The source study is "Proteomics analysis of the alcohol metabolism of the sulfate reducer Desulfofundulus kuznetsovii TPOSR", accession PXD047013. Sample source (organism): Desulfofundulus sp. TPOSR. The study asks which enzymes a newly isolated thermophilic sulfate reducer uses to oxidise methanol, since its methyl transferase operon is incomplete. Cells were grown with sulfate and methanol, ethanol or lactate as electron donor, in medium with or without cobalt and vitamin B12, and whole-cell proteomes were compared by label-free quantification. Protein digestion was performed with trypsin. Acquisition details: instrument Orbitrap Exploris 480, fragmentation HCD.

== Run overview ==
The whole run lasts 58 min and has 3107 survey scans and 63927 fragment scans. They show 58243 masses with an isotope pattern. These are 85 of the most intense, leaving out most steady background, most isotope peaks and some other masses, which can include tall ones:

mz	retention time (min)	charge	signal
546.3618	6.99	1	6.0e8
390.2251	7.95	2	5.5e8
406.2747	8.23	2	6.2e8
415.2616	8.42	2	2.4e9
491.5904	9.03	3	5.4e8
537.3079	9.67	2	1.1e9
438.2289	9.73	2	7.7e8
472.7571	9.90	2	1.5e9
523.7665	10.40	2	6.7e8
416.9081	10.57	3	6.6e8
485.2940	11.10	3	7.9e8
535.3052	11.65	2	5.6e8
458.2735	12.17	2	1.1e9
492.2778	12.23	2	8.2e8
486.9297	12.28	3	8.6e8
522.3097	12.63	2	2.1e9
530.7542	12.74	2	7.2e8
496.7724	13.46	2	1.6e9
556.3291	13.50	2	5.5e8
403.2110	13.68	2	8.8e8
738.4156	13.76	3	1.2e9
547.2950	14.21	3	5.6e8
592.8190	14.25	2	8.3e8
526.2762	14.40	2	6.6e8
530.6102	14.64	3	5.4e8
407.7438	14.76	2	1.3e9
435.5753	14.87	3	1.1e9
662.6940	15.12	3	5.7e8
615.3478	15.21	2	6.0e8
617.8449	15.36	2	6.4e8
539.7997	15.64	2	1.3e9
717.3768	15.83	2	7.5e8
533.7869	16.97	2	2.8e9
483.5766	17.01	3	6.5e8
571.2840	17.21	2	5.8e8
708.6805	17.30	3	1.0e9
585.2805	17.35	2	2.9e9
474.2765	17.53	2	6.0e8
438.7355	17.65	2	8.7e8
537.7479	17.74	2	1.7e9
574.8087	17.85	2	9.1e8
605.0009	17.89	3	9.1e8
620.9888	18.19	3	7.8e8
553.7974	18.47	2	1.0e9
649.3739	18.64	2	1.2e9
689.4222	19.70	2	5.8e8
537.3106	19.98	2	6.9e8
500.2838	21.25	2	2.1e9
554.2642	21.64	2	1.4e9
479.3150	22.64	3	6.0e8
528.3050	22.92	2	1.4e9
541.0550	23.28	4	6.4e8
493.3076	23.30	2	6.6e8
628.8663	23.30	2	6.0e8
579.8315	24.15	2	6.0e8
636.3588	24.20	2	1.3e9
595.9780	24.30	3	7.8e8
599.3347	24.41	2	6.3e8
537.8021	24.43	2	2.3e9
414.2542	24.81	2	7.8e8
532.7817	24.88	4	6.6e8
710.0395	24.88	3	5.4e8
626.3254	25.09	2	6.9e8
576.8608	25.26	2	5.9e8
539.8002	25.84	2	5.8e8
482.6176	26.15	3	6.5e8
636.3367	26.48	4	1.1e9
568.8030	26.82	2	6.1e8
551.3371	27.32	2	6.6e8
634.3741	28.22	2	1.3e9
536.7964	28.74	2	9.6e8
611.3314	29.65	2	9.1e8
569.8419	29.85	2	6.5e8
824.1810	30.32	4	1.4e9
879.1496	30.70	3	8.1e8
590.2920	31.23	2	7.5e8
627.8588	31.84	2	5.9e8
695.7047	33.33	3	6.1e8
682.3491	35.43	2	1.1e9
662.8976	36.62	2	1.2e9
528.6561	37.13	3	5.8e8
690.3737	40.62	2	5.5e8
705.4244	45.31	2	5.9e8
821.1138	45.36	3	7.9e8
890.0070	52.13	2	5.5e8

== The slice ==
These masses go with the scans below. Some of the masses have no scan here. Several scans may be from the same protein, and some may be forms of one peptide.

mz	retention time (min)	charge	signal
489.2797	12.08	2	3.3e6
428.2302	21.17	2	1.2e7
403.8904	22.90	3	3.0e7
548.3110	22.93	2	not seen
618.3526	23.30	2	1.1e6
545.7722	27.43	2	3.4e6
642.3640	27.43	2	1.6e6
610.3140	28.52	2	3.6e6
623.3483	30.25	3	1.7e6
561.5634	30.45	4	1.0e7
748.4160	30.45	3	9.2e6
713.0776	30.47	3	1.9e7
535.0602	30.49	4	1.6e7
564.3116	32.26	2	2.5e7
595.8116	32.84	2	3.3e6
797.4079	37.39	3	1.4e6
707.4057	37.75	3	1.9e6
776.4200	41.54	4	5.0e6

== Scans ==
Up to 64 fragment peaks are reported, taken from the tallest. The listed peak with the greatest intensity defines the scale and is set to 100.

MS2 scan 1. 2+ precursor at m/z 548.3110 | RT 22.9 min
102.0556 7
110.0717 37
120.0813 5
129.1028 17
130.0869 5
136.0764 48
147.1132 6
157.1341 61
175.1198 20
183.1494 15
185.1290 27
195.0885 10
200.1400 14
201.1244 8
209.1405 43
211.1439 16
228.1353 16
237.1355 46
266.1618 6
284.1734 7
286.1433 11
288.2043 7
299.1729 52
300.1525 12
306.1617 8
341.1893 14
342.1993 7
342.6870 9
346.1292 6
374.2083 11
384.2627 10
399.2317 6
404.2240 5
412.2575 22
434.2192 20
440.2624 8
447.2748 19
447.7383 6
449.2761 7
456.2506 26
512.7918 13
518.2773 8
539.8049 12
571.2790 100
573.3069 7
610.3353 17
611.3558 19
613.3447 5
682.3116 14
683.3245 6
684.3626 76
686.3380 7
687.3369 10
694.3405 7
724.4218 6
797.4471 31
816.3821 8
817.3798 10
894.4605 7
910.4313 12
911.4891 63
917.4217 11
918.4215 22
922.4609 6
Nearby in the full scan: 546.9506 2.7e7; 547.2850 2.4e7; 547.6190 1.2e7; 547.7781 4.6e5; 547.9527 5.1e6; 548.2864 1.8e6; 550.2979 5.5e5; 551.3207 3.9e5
Peptide call: ALNLIHQMR
Confidence in the match: confident, 99%
Fragment assignments: [(175.1198, "y1 +R"), (306.1617, "y2 +M"), (434.2192, "y3 +Q"), (571.2790, "y4 +H"), (286.1433, "y4²⁺"), (684.3626, "y5 +I"), (342.6870, "y5²⁺"), (797.4471, "y6 +L"), (399.2317, "y6²⁺"), (911.4891, "y7 +N"), (456.2506, "y7²⁺"), (512.7918, "y8²⁺ +L"), (185.1290, "b2 +AL"), (299.1729, "b3 +N"), (412.2575, "b4 +L"), (894.4605, "y7-NH3"), (447.7383, "y7-NH3²⁺"), (157.1341, "a2"), (384.2627, "a4"), (200.1400, "int(LN-CO)"), (228.1353, "int(LN)"), (110.0717, "imm H")]

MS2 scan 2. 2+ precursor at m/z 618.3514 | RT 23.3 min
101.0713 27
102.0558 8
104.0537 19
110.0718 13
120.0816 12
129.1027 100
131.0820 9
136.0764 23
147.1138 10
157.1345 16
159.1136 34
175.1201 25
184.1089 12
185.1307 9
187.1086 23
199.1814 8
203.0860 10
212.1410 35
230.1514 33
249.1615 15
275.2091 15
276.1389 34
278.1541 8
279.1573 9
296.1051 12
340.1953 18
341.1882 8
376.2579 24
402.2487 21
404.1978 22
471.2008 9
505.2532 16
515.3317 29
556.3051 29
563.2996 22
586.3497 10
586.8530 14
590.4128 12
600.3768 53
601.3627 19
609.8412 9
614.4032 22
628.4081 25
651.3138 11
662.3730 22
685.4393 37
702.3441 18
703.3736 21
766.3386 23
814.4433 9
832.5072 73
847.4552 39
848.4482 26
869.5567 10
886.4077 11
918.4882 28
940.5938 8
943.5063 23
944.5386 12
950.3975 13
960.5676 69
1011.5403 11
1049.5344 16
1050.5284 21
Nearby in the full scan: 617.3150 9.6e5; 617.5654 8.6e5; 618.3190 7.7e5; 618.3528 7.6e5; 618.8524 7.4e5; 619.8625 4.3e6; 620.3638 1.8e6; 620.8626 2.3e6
Peptide call: M[Oxidation]KQFAVIGLGR
Confidence in the match: confident, 99%
Fragment assignments: [(175.1201, "y1 +R"), (402.2487, "y4 +GLG"), (515.3317, "y5 +I"), (614.4032, "y6 +V"), (685.4393, "y7 +A"), (832.5072, "y8 +F"), (960.5676, "y9 +Q"), (276.1389, "b2 +M[Oxidation]K"), (404.1978, "b3 +Q"), (212.1410, "b2-CH4SO"), (586.3497, "parent-CH4SO²⁺"), (609.8412, "parent-NH3²⁺"), (101.0713, "imm Q"), (104.0537, "imm M"), (120.0816, "imm F")]

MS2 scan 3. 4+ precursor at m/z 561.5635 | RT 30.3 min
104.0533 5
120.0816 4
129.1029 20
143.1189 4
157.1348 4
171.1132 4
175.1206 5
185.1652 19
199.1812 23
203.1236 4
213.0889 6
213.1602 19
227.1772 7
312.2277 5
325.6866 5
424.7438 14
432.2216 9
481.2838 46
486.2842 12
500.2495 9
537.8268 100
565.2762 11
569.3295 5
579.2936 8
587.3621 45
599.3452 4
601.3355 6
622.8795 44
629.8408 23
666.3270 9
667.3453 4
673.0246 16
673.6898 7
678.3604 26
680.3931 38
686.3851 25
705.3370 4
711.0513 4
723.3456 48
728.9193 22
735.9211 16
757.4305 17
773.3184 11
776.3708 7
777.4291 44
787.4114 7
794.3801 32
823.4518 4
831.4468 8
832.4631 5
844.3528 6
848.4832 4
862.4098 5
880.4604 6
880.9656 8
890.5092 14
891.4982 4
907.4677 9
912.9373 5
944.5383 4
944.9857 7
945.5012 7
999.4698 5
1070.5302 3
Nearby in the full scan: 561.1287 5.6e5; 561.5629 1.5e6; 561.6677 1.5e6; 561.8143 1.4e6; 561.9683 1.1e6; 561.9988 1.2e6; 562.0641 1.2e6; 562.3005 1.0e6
Peptide call: LIKEDMGPDAVIIGSYRLPR
Confidence in the match: confident, 99%
Fragment assignments: [(175.1206, "y1 +R"), (848.4832, "y7"), (424.7438, "y7²⁺"), (481.2838, "y8²⁺ +I"), (537.8268, "y9²⁺ +I"), (587.3621, "y10²⁺ +V"), (622.8795, "y11²⁺ +A"), (680.3931, "y12²⁺ +D"), (728.9193, "y13²⁺ +P"), (486.2842, "y13³⁺"), (757.4305, "y14²⁺ +G"), (880.4604, "y16²⁺ +DM"), (944.9857, "y17²⁺ +E"), (673.0246, "y18³⁺ +K"), (227.1772, "b2 +LI"), (599.3452, "b5 +KED"), (787.4114, "b7 +MG"), (999.4698, "b9 +PD"), (500.2495, "b9²⁺"), (1070.5302, "b10 +A"), (831.4468, "y7-NH3"), (944.5383, "y8-NH3"), (199.1812, "a2"), (143.1189, "int(AV-CO)"), (171.1132, "int(AV)"), (185.1652, "int(VI-CO)"), (213.0889, "int(PD)"), (213.1602, "int(VI)"), (104.0533, "imm M"), (880.9656, "y16²⁺ iso1")]

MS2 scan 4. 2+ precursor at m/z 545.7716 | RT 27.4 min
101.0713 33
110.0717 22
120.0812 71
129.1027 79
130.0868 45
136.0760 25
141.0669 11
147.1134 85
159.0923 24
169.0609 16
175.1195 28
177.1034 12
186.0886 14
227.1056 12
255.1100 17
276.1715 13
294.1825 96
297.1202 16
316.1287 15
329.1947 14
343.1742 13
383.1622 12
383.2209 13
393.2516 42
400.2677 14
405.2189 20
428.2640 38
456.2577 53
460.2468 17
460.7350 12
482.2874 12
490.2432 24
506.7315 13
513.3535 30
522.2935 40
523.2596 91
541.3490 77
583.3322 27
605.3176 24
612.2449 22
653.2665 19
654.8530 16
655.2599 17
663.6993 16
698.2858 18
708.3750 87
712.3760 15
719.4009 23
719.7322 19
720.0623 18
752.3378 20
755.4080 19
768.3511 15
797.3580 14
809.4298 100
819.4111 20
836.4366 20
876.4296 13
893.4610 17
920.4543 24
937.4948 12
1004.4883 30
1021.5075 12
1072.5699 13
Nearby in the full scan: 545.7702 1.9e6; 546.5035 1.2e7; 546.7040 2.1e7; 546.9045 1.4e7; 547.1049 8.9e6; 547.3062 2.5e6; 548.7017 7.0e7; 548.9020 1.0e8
Peptide call: GFMDALPPSR
Confidence in the match: doubtful, 35%
Fragment assignments: [(175.1195, "y1 +R"), (456.2577, "y4 +PPS"), (755.4080, "y7 +DAL"), (276.1715, "y5-H2O²⁺"), (177.1034, "a2"), (120.0812, "imm F")]
Probably mixed in: TRAVIITDSDHVILSAVQPETVAHR, 5+, precursor 546.50. Ions: b3 329.1947, b4 428.2640, b5 541.3490, y5 583.3322, y6 712.3760, y7 809.4298, b10 1072.5699

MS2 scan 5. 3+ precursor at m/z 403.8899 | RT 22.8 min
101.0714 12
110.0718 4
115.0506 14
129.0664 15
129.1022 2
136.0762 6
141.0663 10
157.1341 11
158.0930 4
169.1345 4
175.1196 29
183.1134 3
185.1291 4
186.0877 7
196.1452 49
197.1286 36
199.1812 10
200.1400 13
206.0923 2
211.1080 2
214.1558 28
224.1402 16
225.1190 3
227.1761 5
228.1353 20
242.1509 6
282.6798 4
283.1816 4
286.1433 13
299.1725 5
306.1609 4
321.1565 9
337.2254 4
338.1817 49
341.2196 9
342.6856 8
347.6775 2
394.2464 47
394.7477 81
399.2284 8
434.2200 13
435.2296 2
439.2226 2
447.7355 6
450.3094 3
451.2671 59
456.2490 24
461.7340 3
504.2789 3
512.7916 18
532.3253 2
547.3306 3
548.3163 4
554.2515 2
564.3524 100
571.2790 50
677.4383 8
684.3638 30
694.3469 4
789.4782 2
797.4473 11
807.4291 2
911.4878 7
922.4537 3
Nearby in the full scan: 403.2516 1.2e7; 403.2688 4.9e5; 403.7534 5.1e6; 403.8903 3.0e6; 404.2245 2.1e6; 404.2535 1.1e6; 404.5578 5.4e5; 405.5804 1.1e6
Against scan 1, this peptide measures about 114.04 Da heavier. The peaks in common include that scan's y4²⁺, y5, y5²⁺, y6, y6²⁺, y7, y7²⁺ and y8²⁺. Moved by the same mass: scan 1's b2 to 299.1725 (b4 here).
Peptide call: GGALNLIHQMR
Confidence in the match: confident, 99%
Fragment assignments: [(175.1196, "y1 +R"), (306.1609, "y2 +M"), (434.2200, "y3 +Q"), (571.2790, "y4 +H"), (286.1433, "y4²⁺"), (684.3638, "y5 +I"), (342.6856, "y5²⁺"), (797.4473, "y6 +L"), (399.2284, "y6²⁺"), (911.4878, "y7 +N"), (456.2490, "y7²⁺"), (512.7916, "y8²⁺ +L"), (115.0506, "b2 +GG"), (186.0877, "b3 +A"), (299.1725, "b4 +L"), (554.2515, "y4-NH3"), (447.7355, "y7-NH3²⁺"), (504.2789, "y8-NH3²⁺"), (158.0930, "a3"), (242.1509, "int(GAL)"), (341.2196, "int(LNL)"), (101.0714, "imm Q"), (110.0718, "imm H")]

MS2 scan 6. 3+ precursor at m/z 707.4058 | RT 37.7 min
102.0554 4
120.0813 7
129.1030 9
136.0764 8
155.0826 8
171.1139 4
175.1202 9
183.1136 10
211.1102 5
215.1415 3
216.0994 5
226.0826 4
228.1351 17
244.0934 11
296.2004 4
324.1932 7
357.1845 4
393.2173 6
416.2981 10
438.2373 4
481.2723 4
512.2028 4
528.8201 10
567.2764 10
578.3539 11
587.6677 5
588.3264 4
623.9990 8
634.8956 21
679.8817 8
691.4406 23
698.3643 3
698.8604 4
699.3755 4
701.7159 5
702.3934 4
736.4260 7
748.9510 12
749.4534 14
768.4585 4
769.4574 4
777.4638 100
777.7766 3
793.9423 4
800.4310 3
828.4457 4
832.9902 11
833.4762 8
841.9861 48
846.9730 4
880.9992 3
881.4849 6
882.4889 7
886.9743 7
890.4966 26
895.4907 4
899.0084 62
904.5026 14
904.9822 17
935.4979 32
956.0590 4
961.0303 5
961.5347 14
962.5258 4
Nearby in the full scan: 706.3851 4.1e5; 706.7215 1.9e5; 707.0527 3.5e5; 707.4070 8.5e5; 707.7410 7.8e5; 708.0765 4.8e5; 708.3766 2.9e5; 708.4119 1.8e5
Peptide call: [Gln->pyro-Glu]-QVINEGDILVALGRNEKLR
Confidence in the match: confident, 99%
Fragment assignments: [(175.1202, "y1 +R"), (416.2981, "y3 +KL"), (528.8201, "y9²⁺"), (578.3539, "y10²⁺ +V"), (634.8956, "y11²⁺ +L"), (691.4406, "y12²⁺ +I"), (748.9510, "y13²⁺ +D"), (777.4638, "y14²⁺ +G"), (841.9861, "y15²⁺ +E"), (899.0084, "y16²⁺ +N"), (211.1102, "b2 +[Gln->pyro-Glu]-QV"), (324.1932, "b3 +I"), (438.2373, "b4 +N"), (567.2764, "b5 +E"), (768.4585, "y14-H2O²⁺"), (833.4762, "y15-NH3²⁺"), (890.4966, "y16-NH3²⁺"), (183.1136, "a2"), (296.2004, "a3"), (171.1139, "int(VA)"), (216.0994, "int(NE-CO)"), (226.0826, "int(NE-H2O)"), (228.1351, "int(IN)"), (244.0934, "int(NE)"), (102.0554, "imm E"), (749.4534, "y13²⁺ iso1")]

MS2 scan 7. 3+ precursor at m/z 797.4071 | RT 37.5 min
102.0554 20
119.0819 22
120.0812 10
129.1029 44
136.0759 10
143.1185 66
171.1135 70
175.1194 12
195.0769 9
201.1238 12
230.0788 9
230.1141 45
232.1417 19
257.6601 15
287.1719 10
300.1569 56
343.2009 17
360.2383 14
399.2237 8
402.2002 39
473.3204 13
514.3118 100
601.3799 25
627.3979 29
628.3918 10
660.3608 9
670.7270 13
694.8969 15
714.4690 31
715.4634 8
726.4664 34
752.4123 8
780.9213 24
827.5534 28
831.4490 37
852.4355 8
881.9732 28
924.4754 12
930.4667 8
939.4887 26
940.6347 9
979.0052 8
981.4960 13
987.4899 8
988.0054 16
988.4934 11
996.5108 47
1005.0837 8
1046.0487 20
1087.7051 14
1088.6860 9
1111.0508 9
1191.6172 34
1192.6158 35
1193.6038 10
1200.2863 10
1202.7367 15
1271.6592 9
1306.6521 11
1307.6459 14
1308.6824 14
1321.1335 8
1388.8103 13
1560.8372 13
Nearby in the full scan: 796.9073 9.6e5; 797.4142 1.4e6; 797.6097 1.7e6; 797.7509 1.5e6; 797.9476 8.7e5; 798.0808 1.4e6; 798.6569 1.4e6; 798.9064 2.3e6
Peptide call: GLEVNDTTGDGEDFLLLQLKGR
Confidence in the match: fairly confident, 90%
Fragment assignments: [(175.1194, "y1 +R"), (232.1417, "y2 +G"), (360.2383, "y3 +K"), (473.3204, "y4 +L"), (601.3799, "y5 +Q"), (714.4690, "y6 +L"), (827.5534, "y7 +L"), (940.6347, "y8 +L"), (1087.7051, "y9 +F"), (1202.7367, "y10 +D"), (1388.8103, "y12 +GE"), (694.8969, "y12²⁺"), (752.4123, "y13²⁺ +D"), (1560.8372, "y14 +G"), (780.9213, "y14²⁺"), (831.4490, "y15²⁺ +T"), (881.9732, "y16²⁺ +T"), (939.4887, "y17²⁺ +D"), (996.5108, "y18²⁺ +N"), (1046.0487, "y19²⁺ +V"), (171.1135, "b2 +GL"), (300.1569, "b3 +E"), (399.2237, "b4 +V"), (930.4667, "y17-H2O²⁺"), (987.4899, "y18-H2O²⁺"), (988.0054, "y18-NH3²⁺"), (143.1185, "a2"), (230.0788, "int(ND)"), (102.0554, "imm E"), (120.0812, "imm F")]
Probably mixed in: TGKDPLEVFEQAMK, 2+, precursor 796.91. Ions: b3 287.1719, b4 402.2002, y7 852.4355, y10 1191.6172

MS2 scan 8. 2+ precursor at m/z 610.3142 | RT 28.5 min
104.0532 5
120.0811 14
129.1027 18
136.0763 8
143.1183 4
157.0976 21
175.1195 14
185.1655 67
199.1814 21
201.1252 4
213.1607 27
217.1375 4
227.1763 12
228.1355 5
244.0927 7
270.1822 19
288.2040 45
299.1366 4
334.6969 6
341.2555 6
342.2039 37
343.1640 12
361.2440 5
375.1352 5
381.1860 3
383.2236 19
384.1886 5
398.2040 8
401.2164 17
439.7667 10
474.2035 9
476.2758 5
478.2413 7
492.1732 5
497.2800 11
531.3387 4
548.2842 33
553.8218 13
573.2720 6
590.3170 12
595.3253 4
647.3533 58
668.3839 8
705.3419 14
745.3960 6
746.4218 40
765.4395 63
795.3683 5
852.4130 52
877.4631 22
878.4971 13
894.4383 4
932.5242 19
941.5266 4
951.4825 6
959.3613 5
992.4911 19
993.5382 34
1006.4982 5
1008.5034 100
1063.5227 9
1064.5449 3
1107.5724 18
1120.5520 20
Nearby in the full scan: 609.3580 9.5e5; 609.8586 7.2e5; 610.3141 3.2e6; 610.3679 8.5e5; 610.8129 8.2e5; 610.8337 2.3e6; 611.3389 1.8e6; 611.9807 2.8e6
Peptide call: VGADMVVFPER
Confidence in the match: confident, 99%
Fragment assignments: [(175.1195, "y1 +R"), (401.2164, "y3 +PE"), (548.2842, "y4 +F"), (647.3533, "y5 +V"), (746.4218, "y6 +V"), (877.4631, "y7 +M"), (992.4911, "y8 +D"), (1063.5227, "y9 +A"), (1120.5520, "y10 +G"), (157.0976, "b2 +VG"), (228.1355, "b3 +A"), (343.1640, "b4 +D"), (474.2035, "b5 +M"), (573.2720, "b6 +V"), (384.1886, "y3-NH3"), (129.1027, "a2"), (244.0927, "int(GAD)"), (375.1352, "int(GADM)"), (104.0532, "imm M"), (120.0811, "imm F")]
Probably mixed in: IVGVFDNDLTK, 2+, precursor 610.84. Ions: b2 213.1607, b3 270.1822, y3 361.2440, y4 476.2758, y5 590.3170, y6 705.3419, y7 852.4130, y8 951.4825, y9 1008.5034, y10 1107.5724

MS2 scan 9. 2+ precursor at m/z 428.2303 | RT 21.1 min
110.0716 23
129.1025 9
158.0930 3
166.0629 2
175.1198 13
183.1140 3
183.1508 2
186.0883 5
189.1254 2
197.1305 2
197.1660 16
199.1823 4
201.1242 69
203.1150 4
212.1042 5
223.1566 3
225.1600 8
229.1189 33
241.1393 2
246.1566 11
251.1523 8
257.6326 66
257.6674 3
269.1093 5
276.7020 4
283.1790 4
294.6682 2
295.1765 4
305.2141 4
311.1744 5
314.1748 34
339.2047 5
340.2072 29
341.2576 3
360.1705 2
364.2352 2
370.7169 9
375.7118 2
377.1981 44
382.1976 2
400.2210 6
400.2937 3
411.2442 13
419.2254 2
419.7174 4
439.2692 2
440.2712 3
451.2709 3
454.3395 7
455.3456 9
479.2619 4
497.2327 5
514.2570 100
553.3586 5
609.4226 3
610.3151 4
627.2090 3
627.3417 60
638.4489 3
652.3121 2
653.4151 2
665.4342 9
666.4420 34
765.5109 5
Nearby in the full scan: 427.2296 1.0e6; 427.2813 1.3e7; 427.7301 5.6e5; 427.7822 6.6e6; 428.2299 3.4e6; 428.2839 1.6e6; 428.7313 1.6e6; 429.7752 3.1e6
Peptide call: DLLHMAR
Confidence in the match: confident, 99%
Fragment assignments: [(175.1198, "y1 +R"), (246.1566, "y2 +A"), (377.1981, "y3 +M"), (514.2570, "y4 +H"), (257.6326, "y4²⁺"), (627.3417, "y5 +L"), (314.1748, "y5²⁺"), (370.7169, "y6²⁺ +L"), (229.1189, "b2 +DL"), (479.2619, "b4 +LH"), (158.0930, "y1-NH3"), (360.1705, "y3-NH3"), (497.2327, "y4-NH3"), (610.3151, "y5-NH3"), (201.1242, "a2"), (451.2709, "a4"), (419.2254, "parent-H2O²⁺"), (419.7174, "parent-NH3²⁺"), (223.1566, "int(LH-CO)"), (251.1523, "int(LH)"), (269.1093, "int(HM)"), (364.2352, "int(LLH)"), (110.0716, "imm H")]

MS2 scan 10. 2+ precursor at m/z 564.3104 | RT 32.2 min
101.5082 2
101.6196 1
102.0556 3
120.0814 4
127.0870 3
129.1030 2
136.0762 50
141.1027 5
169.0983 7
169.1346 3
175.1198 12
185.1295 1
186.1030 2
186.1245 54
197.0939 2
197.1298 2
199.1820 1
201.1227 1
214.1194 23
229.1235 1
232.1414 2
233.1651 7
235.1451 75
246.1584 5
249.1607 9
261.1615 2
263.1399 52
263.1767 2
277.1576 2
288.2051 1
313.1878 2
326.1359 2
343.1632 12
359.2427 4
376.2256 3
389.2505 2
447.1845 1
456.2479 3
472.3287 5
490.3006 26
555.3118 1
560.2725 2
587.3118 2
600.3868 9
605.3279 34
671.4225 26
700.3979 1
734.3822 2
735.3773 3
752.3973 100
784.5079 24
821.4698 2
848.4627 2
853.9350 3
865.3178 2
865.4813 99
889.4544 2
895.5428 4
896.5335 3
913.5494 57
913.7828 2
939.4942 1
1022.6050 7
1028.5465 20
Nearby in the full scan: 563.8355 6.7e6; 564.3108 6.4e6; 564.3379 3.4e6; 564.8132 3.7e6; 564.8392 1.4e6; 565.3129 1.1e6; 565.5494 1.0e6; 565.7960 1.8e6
Peptide call: VYIFDTTLR
Confidence in the match: confident, 99%
Fragment assignments: [(175.1198, "y1 +R"), (288.2051, "y2 +L"), (389.2505, "y3 +T"), (490.3006, "y4 +T"), (605.3279, "y5 +D"), (752.3973, "y6 +F"), (865.4813, "y7 +I"), (1028.5465, "y8 +Y"), (263.1399, "b2 +VY"), (376.2256, "b3 +I"), (587.3118, "y5-H2O"), (734.3822, "y6-H2O"), (735.3773, "y6-NH3"), (848.4627, "y7-NH3"), (235.1451, "a2"), (233.1651, "int(IF-CO)"), (249.1607, "int(YI-CO)"), (261.1615, "int(IF)"), (277.1576, "int(YI)"), (120.0814, "imm F"), (136.0762, "imm Y")]
Probably mixed in: NVELAQILAR, 2+, precursor 563.84. Ions: b2 214.1194, y2 246.1584, b3 343.1632, y3 359.2427, b4 456.2479, y4 472.3287, y5 600.3868, y6 671.4225, y7 784.5079, y8 913.5494

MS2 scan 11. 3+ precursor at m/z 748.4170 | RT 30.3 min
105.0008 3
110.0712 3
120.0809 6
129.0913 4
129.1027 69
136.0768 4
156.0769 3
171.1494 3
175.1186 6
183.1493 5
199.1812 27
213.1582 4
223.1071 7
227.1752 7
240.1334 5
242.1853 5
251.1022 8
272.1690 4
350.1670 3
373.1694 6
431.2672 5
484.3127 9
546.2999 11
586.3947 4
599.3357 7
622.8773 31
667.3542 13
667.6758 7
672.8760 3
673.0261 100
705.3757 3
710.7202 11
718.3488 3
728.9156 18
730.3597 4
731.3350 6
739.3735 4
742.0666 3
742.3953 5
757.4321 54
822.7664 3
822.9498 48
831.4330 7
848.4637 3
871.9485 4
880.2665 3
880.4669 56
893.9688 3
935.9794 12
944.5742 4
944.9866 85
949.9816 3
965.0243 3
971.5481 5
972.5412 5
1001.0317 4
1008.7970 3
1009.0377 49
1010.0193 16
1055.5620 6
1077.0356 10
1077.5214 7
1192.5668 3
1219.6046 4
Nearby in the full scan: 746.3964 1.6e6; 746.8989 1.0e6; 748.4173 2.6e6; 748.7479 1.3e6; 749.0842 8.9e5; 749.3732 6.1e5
Same neutral mass as scan 3, at another charge and at about the same time. Recurring here: scan 3's y1, y7, y11²⁺, y13²⁺, y14²⁺, y16²⁺, y17²⁺ and y18³⁺.
Peptide call: LIKEDMGPDAVIIGSYRLPR
Confidence in the match: confident, 99%
Fragment assignments: [(175.1186, "y1 +R"), (272.1690, "y2 +P"), (848.4637, "y7"), (622.8773, "y11²⁺"), (728.9156, "y13²⁺ +PD"), (757.4321, "y14²⁺ +G"), (822.9498, "y15²⁺ +M"), (880.4669, "y16²⁺ +D"), (944.9866, "y17²⁺ +E"), (1009.0377, "y18²⁺ +K"), (673.0261, "y18³⁺"), (710.7202, "y19³⁺ +I"), (227.1752, "b2 +LI"), (484.3127, "b4 +KE"), (599.3357, "b5 +D"), (831.4330, "y7-NH3"), (871.9485, "y16-NH3²⁺"), (935.9794, "y17-H2O²⁺"), (199.1812, "a2"), (742.3953, "parent-H2O³⁺"), (213.1582, "int(VI)"), (223.1071, "int(SY-CO)"), (242.1853, "int(IK)"), (251.1022, "int(SY)"), (373.1694, "int(KED)"), (136.0768, "imm Y")]

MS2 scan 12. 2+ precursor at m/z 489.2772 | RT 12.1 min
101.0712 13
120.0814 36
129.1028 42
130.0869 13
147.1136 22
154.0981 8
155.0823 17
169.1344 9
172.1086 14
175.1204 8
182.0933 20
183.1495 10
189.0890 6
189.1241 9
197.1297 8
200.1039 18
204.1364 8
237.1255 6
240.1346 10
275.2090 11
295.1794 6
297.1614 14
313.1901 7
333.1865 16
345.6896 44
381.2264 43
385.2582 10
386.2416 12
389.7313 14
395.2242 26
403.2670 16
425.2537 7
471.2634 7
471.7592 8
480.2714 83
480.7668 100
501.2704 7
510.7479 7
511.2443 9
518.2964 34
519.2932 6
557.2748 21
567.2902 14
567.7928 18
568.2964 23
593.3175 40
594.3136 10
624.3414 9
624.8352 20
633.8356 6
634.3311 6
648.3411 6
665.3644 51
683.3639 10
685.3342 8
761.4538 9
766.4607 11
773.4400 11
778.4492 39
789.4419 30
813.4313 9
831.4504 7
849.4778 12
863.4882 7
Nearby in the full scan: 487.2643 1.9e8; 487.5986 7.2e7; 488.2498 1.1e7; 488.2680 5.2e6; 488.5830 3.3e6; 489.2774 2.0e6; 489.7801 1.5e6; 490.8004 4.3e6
Peptide call: QALFDQKK
Confidence in the match: confident, 99%
Fragment assignments: [(147.1136, "y1 +K"), (275.2090, "y2 +K"), (403.2670, "y3 +Q"), (518.2964, "y4 +D"), (665.3644, "y5 +F"), (333.1865, "y5²⁺"), (778.4492, "y6 +L"), (389.7313, "y6²⁺"), (200.1039, "b2 +QA"), (313.1901, "b3 +L"), (129.1028, "y1-H2O"), (130.0869, "y1-NH3"), (385.2582, "y3-H2O"), (386.2416, "y3-NH3"), (501.2704, "y4-NH3"), (648.3411, "y5-NH3"), (182.0933, "b2-H2O"), (295.1794, "b3-H2O"), (557.2748, "b5-H2O"), (685.3342, "b6-H2O"), (813.4313, "b7-H2O"), (101.0712, "a1"), (172.1086, "a2"), (480.2714, "parent-H2O²⁺"), (480.7668, "parent-NH3²⁺"), (120.0814, "imm F")]

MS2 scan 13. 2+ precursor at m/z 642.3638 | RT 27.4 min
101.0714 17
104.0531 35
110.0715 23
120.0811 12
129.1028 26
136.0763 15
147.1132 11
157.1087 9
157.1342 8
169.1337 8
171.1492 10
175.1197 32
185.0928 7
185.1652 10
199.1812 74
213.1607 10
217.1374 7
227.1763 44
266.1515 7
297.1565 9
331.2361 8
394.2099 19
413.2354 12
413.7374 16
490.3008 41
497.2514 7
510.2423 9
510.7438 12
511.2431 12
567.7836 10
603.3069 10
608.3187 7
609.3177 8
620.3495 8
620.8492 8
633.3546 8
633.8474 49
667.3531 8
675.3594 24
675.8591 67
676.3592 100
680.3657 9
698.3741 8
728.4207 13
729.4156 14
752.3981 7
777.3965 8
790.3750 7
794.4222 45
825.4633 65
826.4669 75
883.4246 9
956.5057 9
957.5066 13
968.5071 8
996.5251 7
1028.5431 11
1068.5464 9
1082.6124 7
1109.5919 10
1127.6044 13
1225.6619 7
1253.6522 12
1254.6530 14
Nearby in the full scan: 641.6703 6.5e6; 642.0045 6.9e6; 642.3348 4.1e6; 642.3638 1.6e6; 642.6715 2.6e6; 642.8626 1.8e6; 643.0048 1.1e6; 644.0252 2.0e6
Against scan 10, the neutral mass is about 156.11 Da heavier. The peaks in common include that scan's y1, y4, y6 and y8.
Peptide call: RVYIFDTTLR
Confidence in the match: confident, 99%
Fragment assignments: [(175.1197, "y1 +R"), (490.3008, "y4 +TTL"), (752.3981, "y6 +FD"), (1028.5431, "y8 +YI"), (1127.6044, "y9 +V"), (794.4222, "b6"), (996.5251, "b8 +TT"), (1109.5919, "b9 +L"), (157.1087, "y1-H2O"), (777.3965, "b6-NH3"), (633.3546, "parent-H2O²⁺"), (633.8474, "parent-NH3²⁺"), (120.0811, "imm F"), (136.0763, "imm Y")]

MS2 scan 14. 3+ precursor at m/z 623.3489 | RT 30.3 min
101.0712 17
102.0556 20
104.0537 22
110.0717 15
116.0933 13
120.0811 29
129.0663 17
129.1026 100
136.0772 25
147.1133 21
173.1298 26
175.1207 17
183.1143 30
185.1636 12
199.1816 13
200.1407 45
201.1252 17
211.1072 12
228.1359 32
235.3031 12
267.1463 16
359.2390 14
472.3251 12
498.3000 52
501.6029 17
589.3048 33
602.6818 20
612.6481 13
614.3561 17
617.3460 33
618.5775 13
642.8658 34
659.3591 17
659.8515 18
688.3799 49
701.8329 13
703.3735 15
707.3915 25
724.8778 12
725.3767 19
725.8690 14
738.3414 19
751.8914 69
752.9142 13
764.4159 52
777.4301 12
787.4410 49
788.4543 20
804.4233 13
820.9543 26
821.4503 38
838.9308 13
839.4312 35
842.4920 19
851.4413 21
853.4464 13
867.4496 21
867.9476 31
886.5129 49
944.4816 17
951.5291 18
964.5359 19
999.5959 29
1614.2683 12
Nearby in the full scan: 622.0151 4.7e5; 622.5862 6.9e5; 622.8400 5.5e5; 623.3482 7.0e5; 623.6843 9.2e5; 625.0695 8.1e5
Peptide call: QVINEGDILVALGRNEK
Confidence in the match: confident, 99%
Fragment assignments: [(147.1133, "y1 +K"), (787.4410, "y7"), (886.5129, "y8 +V"), (999.5959, "y9 +L"), (614.3561, "y11²⁺ +DI"), (642.8658, "y12²⁺ +G"), (707.3915, "y13²⁺ +E"), (764.4159, "y14²⁺ +N"), (820.9543, "y15²⁺ +I"), (228.1359, "b2 +QV"), (129.1026, "y1-H2O"), (211.1072, "b2-NH3"), (738.3414, "b7-H2O"), (851.4413, "b8-H2O"), (101.0712, "a1"), (200.1407, "a2"), (617.3460, "parent-H2O³⁺"), (102.0556, "imm E"), (821.4503, "y15²⁺ iso1")]

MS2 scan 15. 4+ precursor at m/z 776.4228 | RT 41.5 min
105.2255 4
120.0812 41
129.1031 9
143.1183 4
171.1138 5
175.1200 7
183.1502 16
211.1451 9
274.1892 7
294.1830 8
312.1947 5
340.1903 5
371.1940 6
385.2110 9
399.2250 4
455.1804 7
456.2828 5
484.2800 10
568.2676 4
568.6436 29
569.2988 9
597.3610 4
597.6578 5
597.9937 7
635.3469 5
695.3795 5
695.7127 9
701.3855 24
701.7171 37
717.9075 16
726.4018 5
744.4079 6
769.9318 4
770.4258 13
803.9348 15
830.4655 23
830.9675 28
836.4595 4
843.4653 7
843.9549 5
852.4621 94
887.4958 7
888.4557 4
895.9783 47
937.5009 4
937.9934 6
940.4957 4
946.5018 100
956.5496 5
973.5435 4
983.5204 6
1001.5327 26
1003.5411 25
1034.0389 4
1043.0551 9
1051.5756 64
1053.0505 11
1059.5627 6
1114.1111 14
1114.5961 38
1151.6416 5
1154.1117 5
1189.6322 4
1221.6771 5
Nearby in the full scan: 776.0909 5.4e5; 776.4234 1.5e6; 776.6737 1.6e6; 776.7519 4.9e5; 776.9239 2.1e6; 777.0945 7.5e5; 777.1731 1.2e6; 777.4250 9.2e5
Peptide call: LGVDVIEAGFPITSPGDYEAVKTIAREVR
Confidence in the match: fairly confident, 90%
Fragment assignments: [(175.1200, "y1 +R"), (274.1892, "y2 +V"), (717.9075, "y12²⁺"), (803.9348, "y14²⁺ +GD"), (852.4621, "y15²⁺ +P"), (568.6436, "y15³⁺"), (895.9783, "y16²⁺ +S"), (597.6578, "y16³⁺"), (946.5018, "y17²⁺ +T"), (1051.5756, "y19²⁺ +PI"), (701.3855, "y19³⁺"), (171.1138, "b2 +LG"), (385.2110, "b4 +VD"), (484.2800, "b5 +V"), (597.3610, "b6 +I"), (726.4018, "b7 +E"), (1001.5327, "b10 +AGF"), (843.4653, "y15-H2O²⁺"), (843.9549, "y15-NH3²⁺"), (937.5009, "y17-H2O²⁺"), (937.9934, "y17-NH3²⁺"), (1043.0551, "y19-NH3²⁺"), (836.4595, "b9-H2O"), (983.5204, "b10-H2O"), (143.1183, "a2"), (456.2828, "a5"), (973.5435, "a10"), (183.1502, "int(PI-CO)"), (211.1451, "int(PI)"), (294.1830, "int(PIT-H2O)"), (312.1947, "int(PIT)"), (371.1940, "int(GVDV)"), (399.2250, "int(PITS)"), (120.0812, "imm F"), (597.9937, "y16³⁺ iso1"), (701.7171, "y19³⁺ iso1")]

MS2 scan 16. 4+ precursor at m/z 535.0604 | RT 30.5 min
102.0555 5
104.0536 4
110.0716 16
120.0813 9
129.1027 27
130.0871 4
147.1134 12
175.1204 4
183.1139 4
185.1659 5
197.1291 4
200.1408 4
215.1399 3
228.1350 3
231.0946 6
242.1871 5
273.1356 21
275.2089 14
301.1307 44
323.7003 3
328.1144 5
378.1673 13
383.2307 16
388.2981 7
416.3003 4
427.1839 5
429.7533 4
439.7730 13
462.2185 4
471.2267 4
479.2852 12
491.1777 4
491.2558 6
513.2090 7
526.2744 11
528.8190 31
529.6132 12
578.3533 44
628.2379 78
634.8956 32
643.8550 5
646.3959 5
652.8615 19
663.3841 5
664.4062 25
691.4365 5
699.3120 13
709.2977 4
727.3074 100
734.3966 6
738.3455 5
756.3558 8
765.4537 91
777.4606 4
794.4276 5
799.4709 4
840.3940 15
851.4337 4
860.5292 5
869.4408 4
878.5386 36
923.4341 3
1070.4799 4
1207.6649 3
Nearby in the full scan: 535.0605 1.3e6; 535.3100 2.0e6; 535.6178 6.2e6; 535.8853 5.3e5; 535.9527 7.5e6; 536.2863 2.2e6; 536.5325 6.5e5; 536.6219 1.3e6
Relative to scan 6, the neutral mass is about 17.02 Da heavier. Recurring here: that scan's y1, y3, y9²⁺, y10²⁺, y11²⁺, y12²⁺ and y14²⁺.
Peptide call: QVINEGDILVALGRNEKLR
Confidence in the match: fairly confident, 90%
Fragment assignments: [(175.1204, "y1 +R"), (416.3003, "y3 +KL"), (528.8190, "y9²⁺"), (578.3533, "y10²⁺ +V"), (634.8956, "y11²⁺ +L"), (691.4365, "y12²⁺ +I"), (777.4606, "y14²⁺ +GD"), (228.1350, "b2 +QV"), (756.3558, "b7"), (869.4408, "b8 +I"), (738.3455, "b7-H2O"), (851.4337, "b8-H2O"), (200.1408, "a2"), (102.0555, "imm E")]
Probably mixed in: HYPDDVLTEFIKK, 3+, precursor 535.62. Ions: y1 147.1134, y2 275.2089, b2 301.1307, b4 513.2090, b5 628.2379, y5 664.4062, b6 727.3074, y6 765.4537, b7 840.3940, y7 878.5386, b9 1070.4799, y10 1207.6649

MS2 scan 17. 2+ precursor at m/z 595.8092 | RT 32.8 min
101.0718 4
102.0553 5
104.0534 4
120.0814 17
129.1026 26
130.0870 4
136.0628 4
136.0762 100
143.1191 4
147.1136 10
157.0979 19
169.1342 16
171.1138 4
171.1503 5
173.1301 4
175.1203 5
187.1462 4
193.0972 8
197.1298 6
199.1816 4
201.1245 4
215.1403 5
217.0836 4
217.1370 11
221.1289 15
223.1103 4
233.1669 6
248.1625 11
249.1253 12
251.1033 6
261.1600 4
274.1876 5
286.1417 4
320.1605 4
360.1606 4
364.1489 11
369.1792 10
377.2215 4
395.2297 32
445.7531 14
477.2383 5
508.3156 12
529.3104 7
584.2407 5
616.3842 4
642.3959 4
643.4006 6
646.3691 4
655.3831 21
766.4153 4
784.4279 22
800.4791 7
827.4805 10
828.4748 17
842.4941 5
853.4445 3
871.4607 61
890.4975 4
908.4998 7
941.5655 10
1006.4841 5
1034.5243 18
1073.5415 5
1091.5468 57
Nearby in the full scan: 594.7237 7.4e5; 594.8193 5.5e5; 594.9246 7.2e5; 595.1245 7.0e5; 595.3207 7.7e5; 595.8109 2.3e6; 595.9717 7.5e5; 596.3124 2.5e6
Peptide call: VGYSEFIFTK
Confidence in the match: confident, 99%
Fragment assignments: [(147.1136, "y1 +K"), (248.1625, "y2 +T"), (395.2297, "y3 +F"), (508.3156, "y4 +I"), (655.3831, "y5 +F"), (784.4279, "y6 +E"), (871.4607, "y7 +S"), (1034.5243, "y8 +Y"), (1091.5468, "y9 +G"), (157.0979, "b2 +VG"), (320.1605, "b3 +Y"), (130.0870, "y1-NH3"), (377.2215, "y3-H2O"), (766.4153, "y6-H2O"), (853.4445, "y7-H2O"), (1073.5415, "y9-H2O"), (129.1026, "a2"), (217.0836, "int(SE)"), (221.1289, "int(FT-CO)"), (223.1103, "int(YS-CO)"), (233.1669, "int(FI-CO)"), (249.1253, "int(FT)"), (251.1033, "int(YS)"), (261.1600, "int(FI)"), (477.2383, "int(SEFI)"), (102.0553, "imm E"), (120.0814, "imm F"), (136.0762, "imm Y")]

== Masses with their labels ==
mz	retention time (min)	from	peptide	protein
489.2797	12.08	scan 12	QALFDQKK	Flagellar biosynthesis protein FlhF (A0A1M6FVQ5)
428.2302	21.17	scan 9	DLLHMAR	Flagellar biosynthesis protein FlhF (A0A1M6FVQ5)
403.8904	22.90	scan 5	GGALNLIHQMR	Flagellar biosynthesis protein FlhF (A0A1M6FVQ5)
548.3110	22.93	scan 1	ALNLIHQMR	Flagellar biosynthesis protein FlhF (A0A1M6FVQ5)
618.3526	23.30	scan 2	M[Oxidation]KQFAVIGLGR	Trk system potassium uptake protein TrkA (A0A1M6F708)
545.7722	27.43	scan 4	GFMDALPPSR (only a guess)	Flagellar biosynthesis protein FlhF (A0A1M6FVQ5), if the peptide is right
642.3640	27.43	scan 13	RVYIFDTTLR	leuA
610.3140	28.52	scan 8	VGADMVVFPER	Trk system potassium uptake protein TrkA (A0A1M6F708)
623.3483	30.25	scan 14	QVINEGDILVALGRNEK	Trk system potassium uptake protein TrkA (A0A1M6F708)
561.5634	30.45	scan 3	LIKEDMGPDAVIIGSYRLPR	Flagellar biosynthesis protein FlhF (A0A1M6FVQ5)
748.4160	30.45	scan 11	LIKEDMGPDAVIIGSYRLPR	Flagellar biosynthesis protein FlhF (A0A1M6FVQ5)
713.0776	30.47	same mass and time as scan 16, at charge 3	QVINEGDILVALGRNEKLR	Trk system potassium uptake protein TrkA (A0A1M6F708)
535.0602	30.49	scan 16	QVINEGDILVALGRNEKLR	Trk system potassium uptake protein TrkA (A0A1M6F708)
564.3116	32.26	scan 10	VYIFDTTLR	leuA
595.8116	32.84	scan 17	VGYSEFIFTK	Flagellar biosynthesis protein FlhF (A0A1M6FVQ5)
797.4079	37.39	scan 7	GLEVNDTTGDGEDFLLLQLKGR	Flagellar biosynthesis protein FlhF (A0A1M6FVQ5)
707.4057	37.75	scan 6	[Gln->pyro-Glu]-QVINEGDILVALGRNEKLR	Trk system potassium uptake protein TrkA (A0A1M6F708)
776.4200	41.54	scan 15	LGVDVIEAGFPITSPGDYEAVKTIAREVR	leuA

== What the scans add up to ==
- Scans 1, 3, 5, 7, 9, 11, 12 and 17: 7 peptides of Flagellar biosynthesis protein FlhF (SAMN02745219_01568, A0A1M6FVQ5, Desulfofundulus thermosubterraneus). These scans cover residues 17-36, 187-208, 248-255, 348-354, 359-368 and 376-386 of its 428 residues. Scan 4 may belong here too.
- Scans 2, 6, 8, 14 and 16: 4 peptides of Trk system potassium uptake protein TrkA (SAMN02745219_01385, A0A1M6F708, Desulfofundulus thermosubterraneus). These scans cover residues 1-11, 111-121 and 192-210 of its 214 residues.
- Scans 10, 13 and 15: 3 peptides of 2-isopropylmalate synthase (leuA, A0A1M6E579, Desulfofundulus thermosubterraneus). These scans cover residues 4-13 and 38-66 of its 514 residues.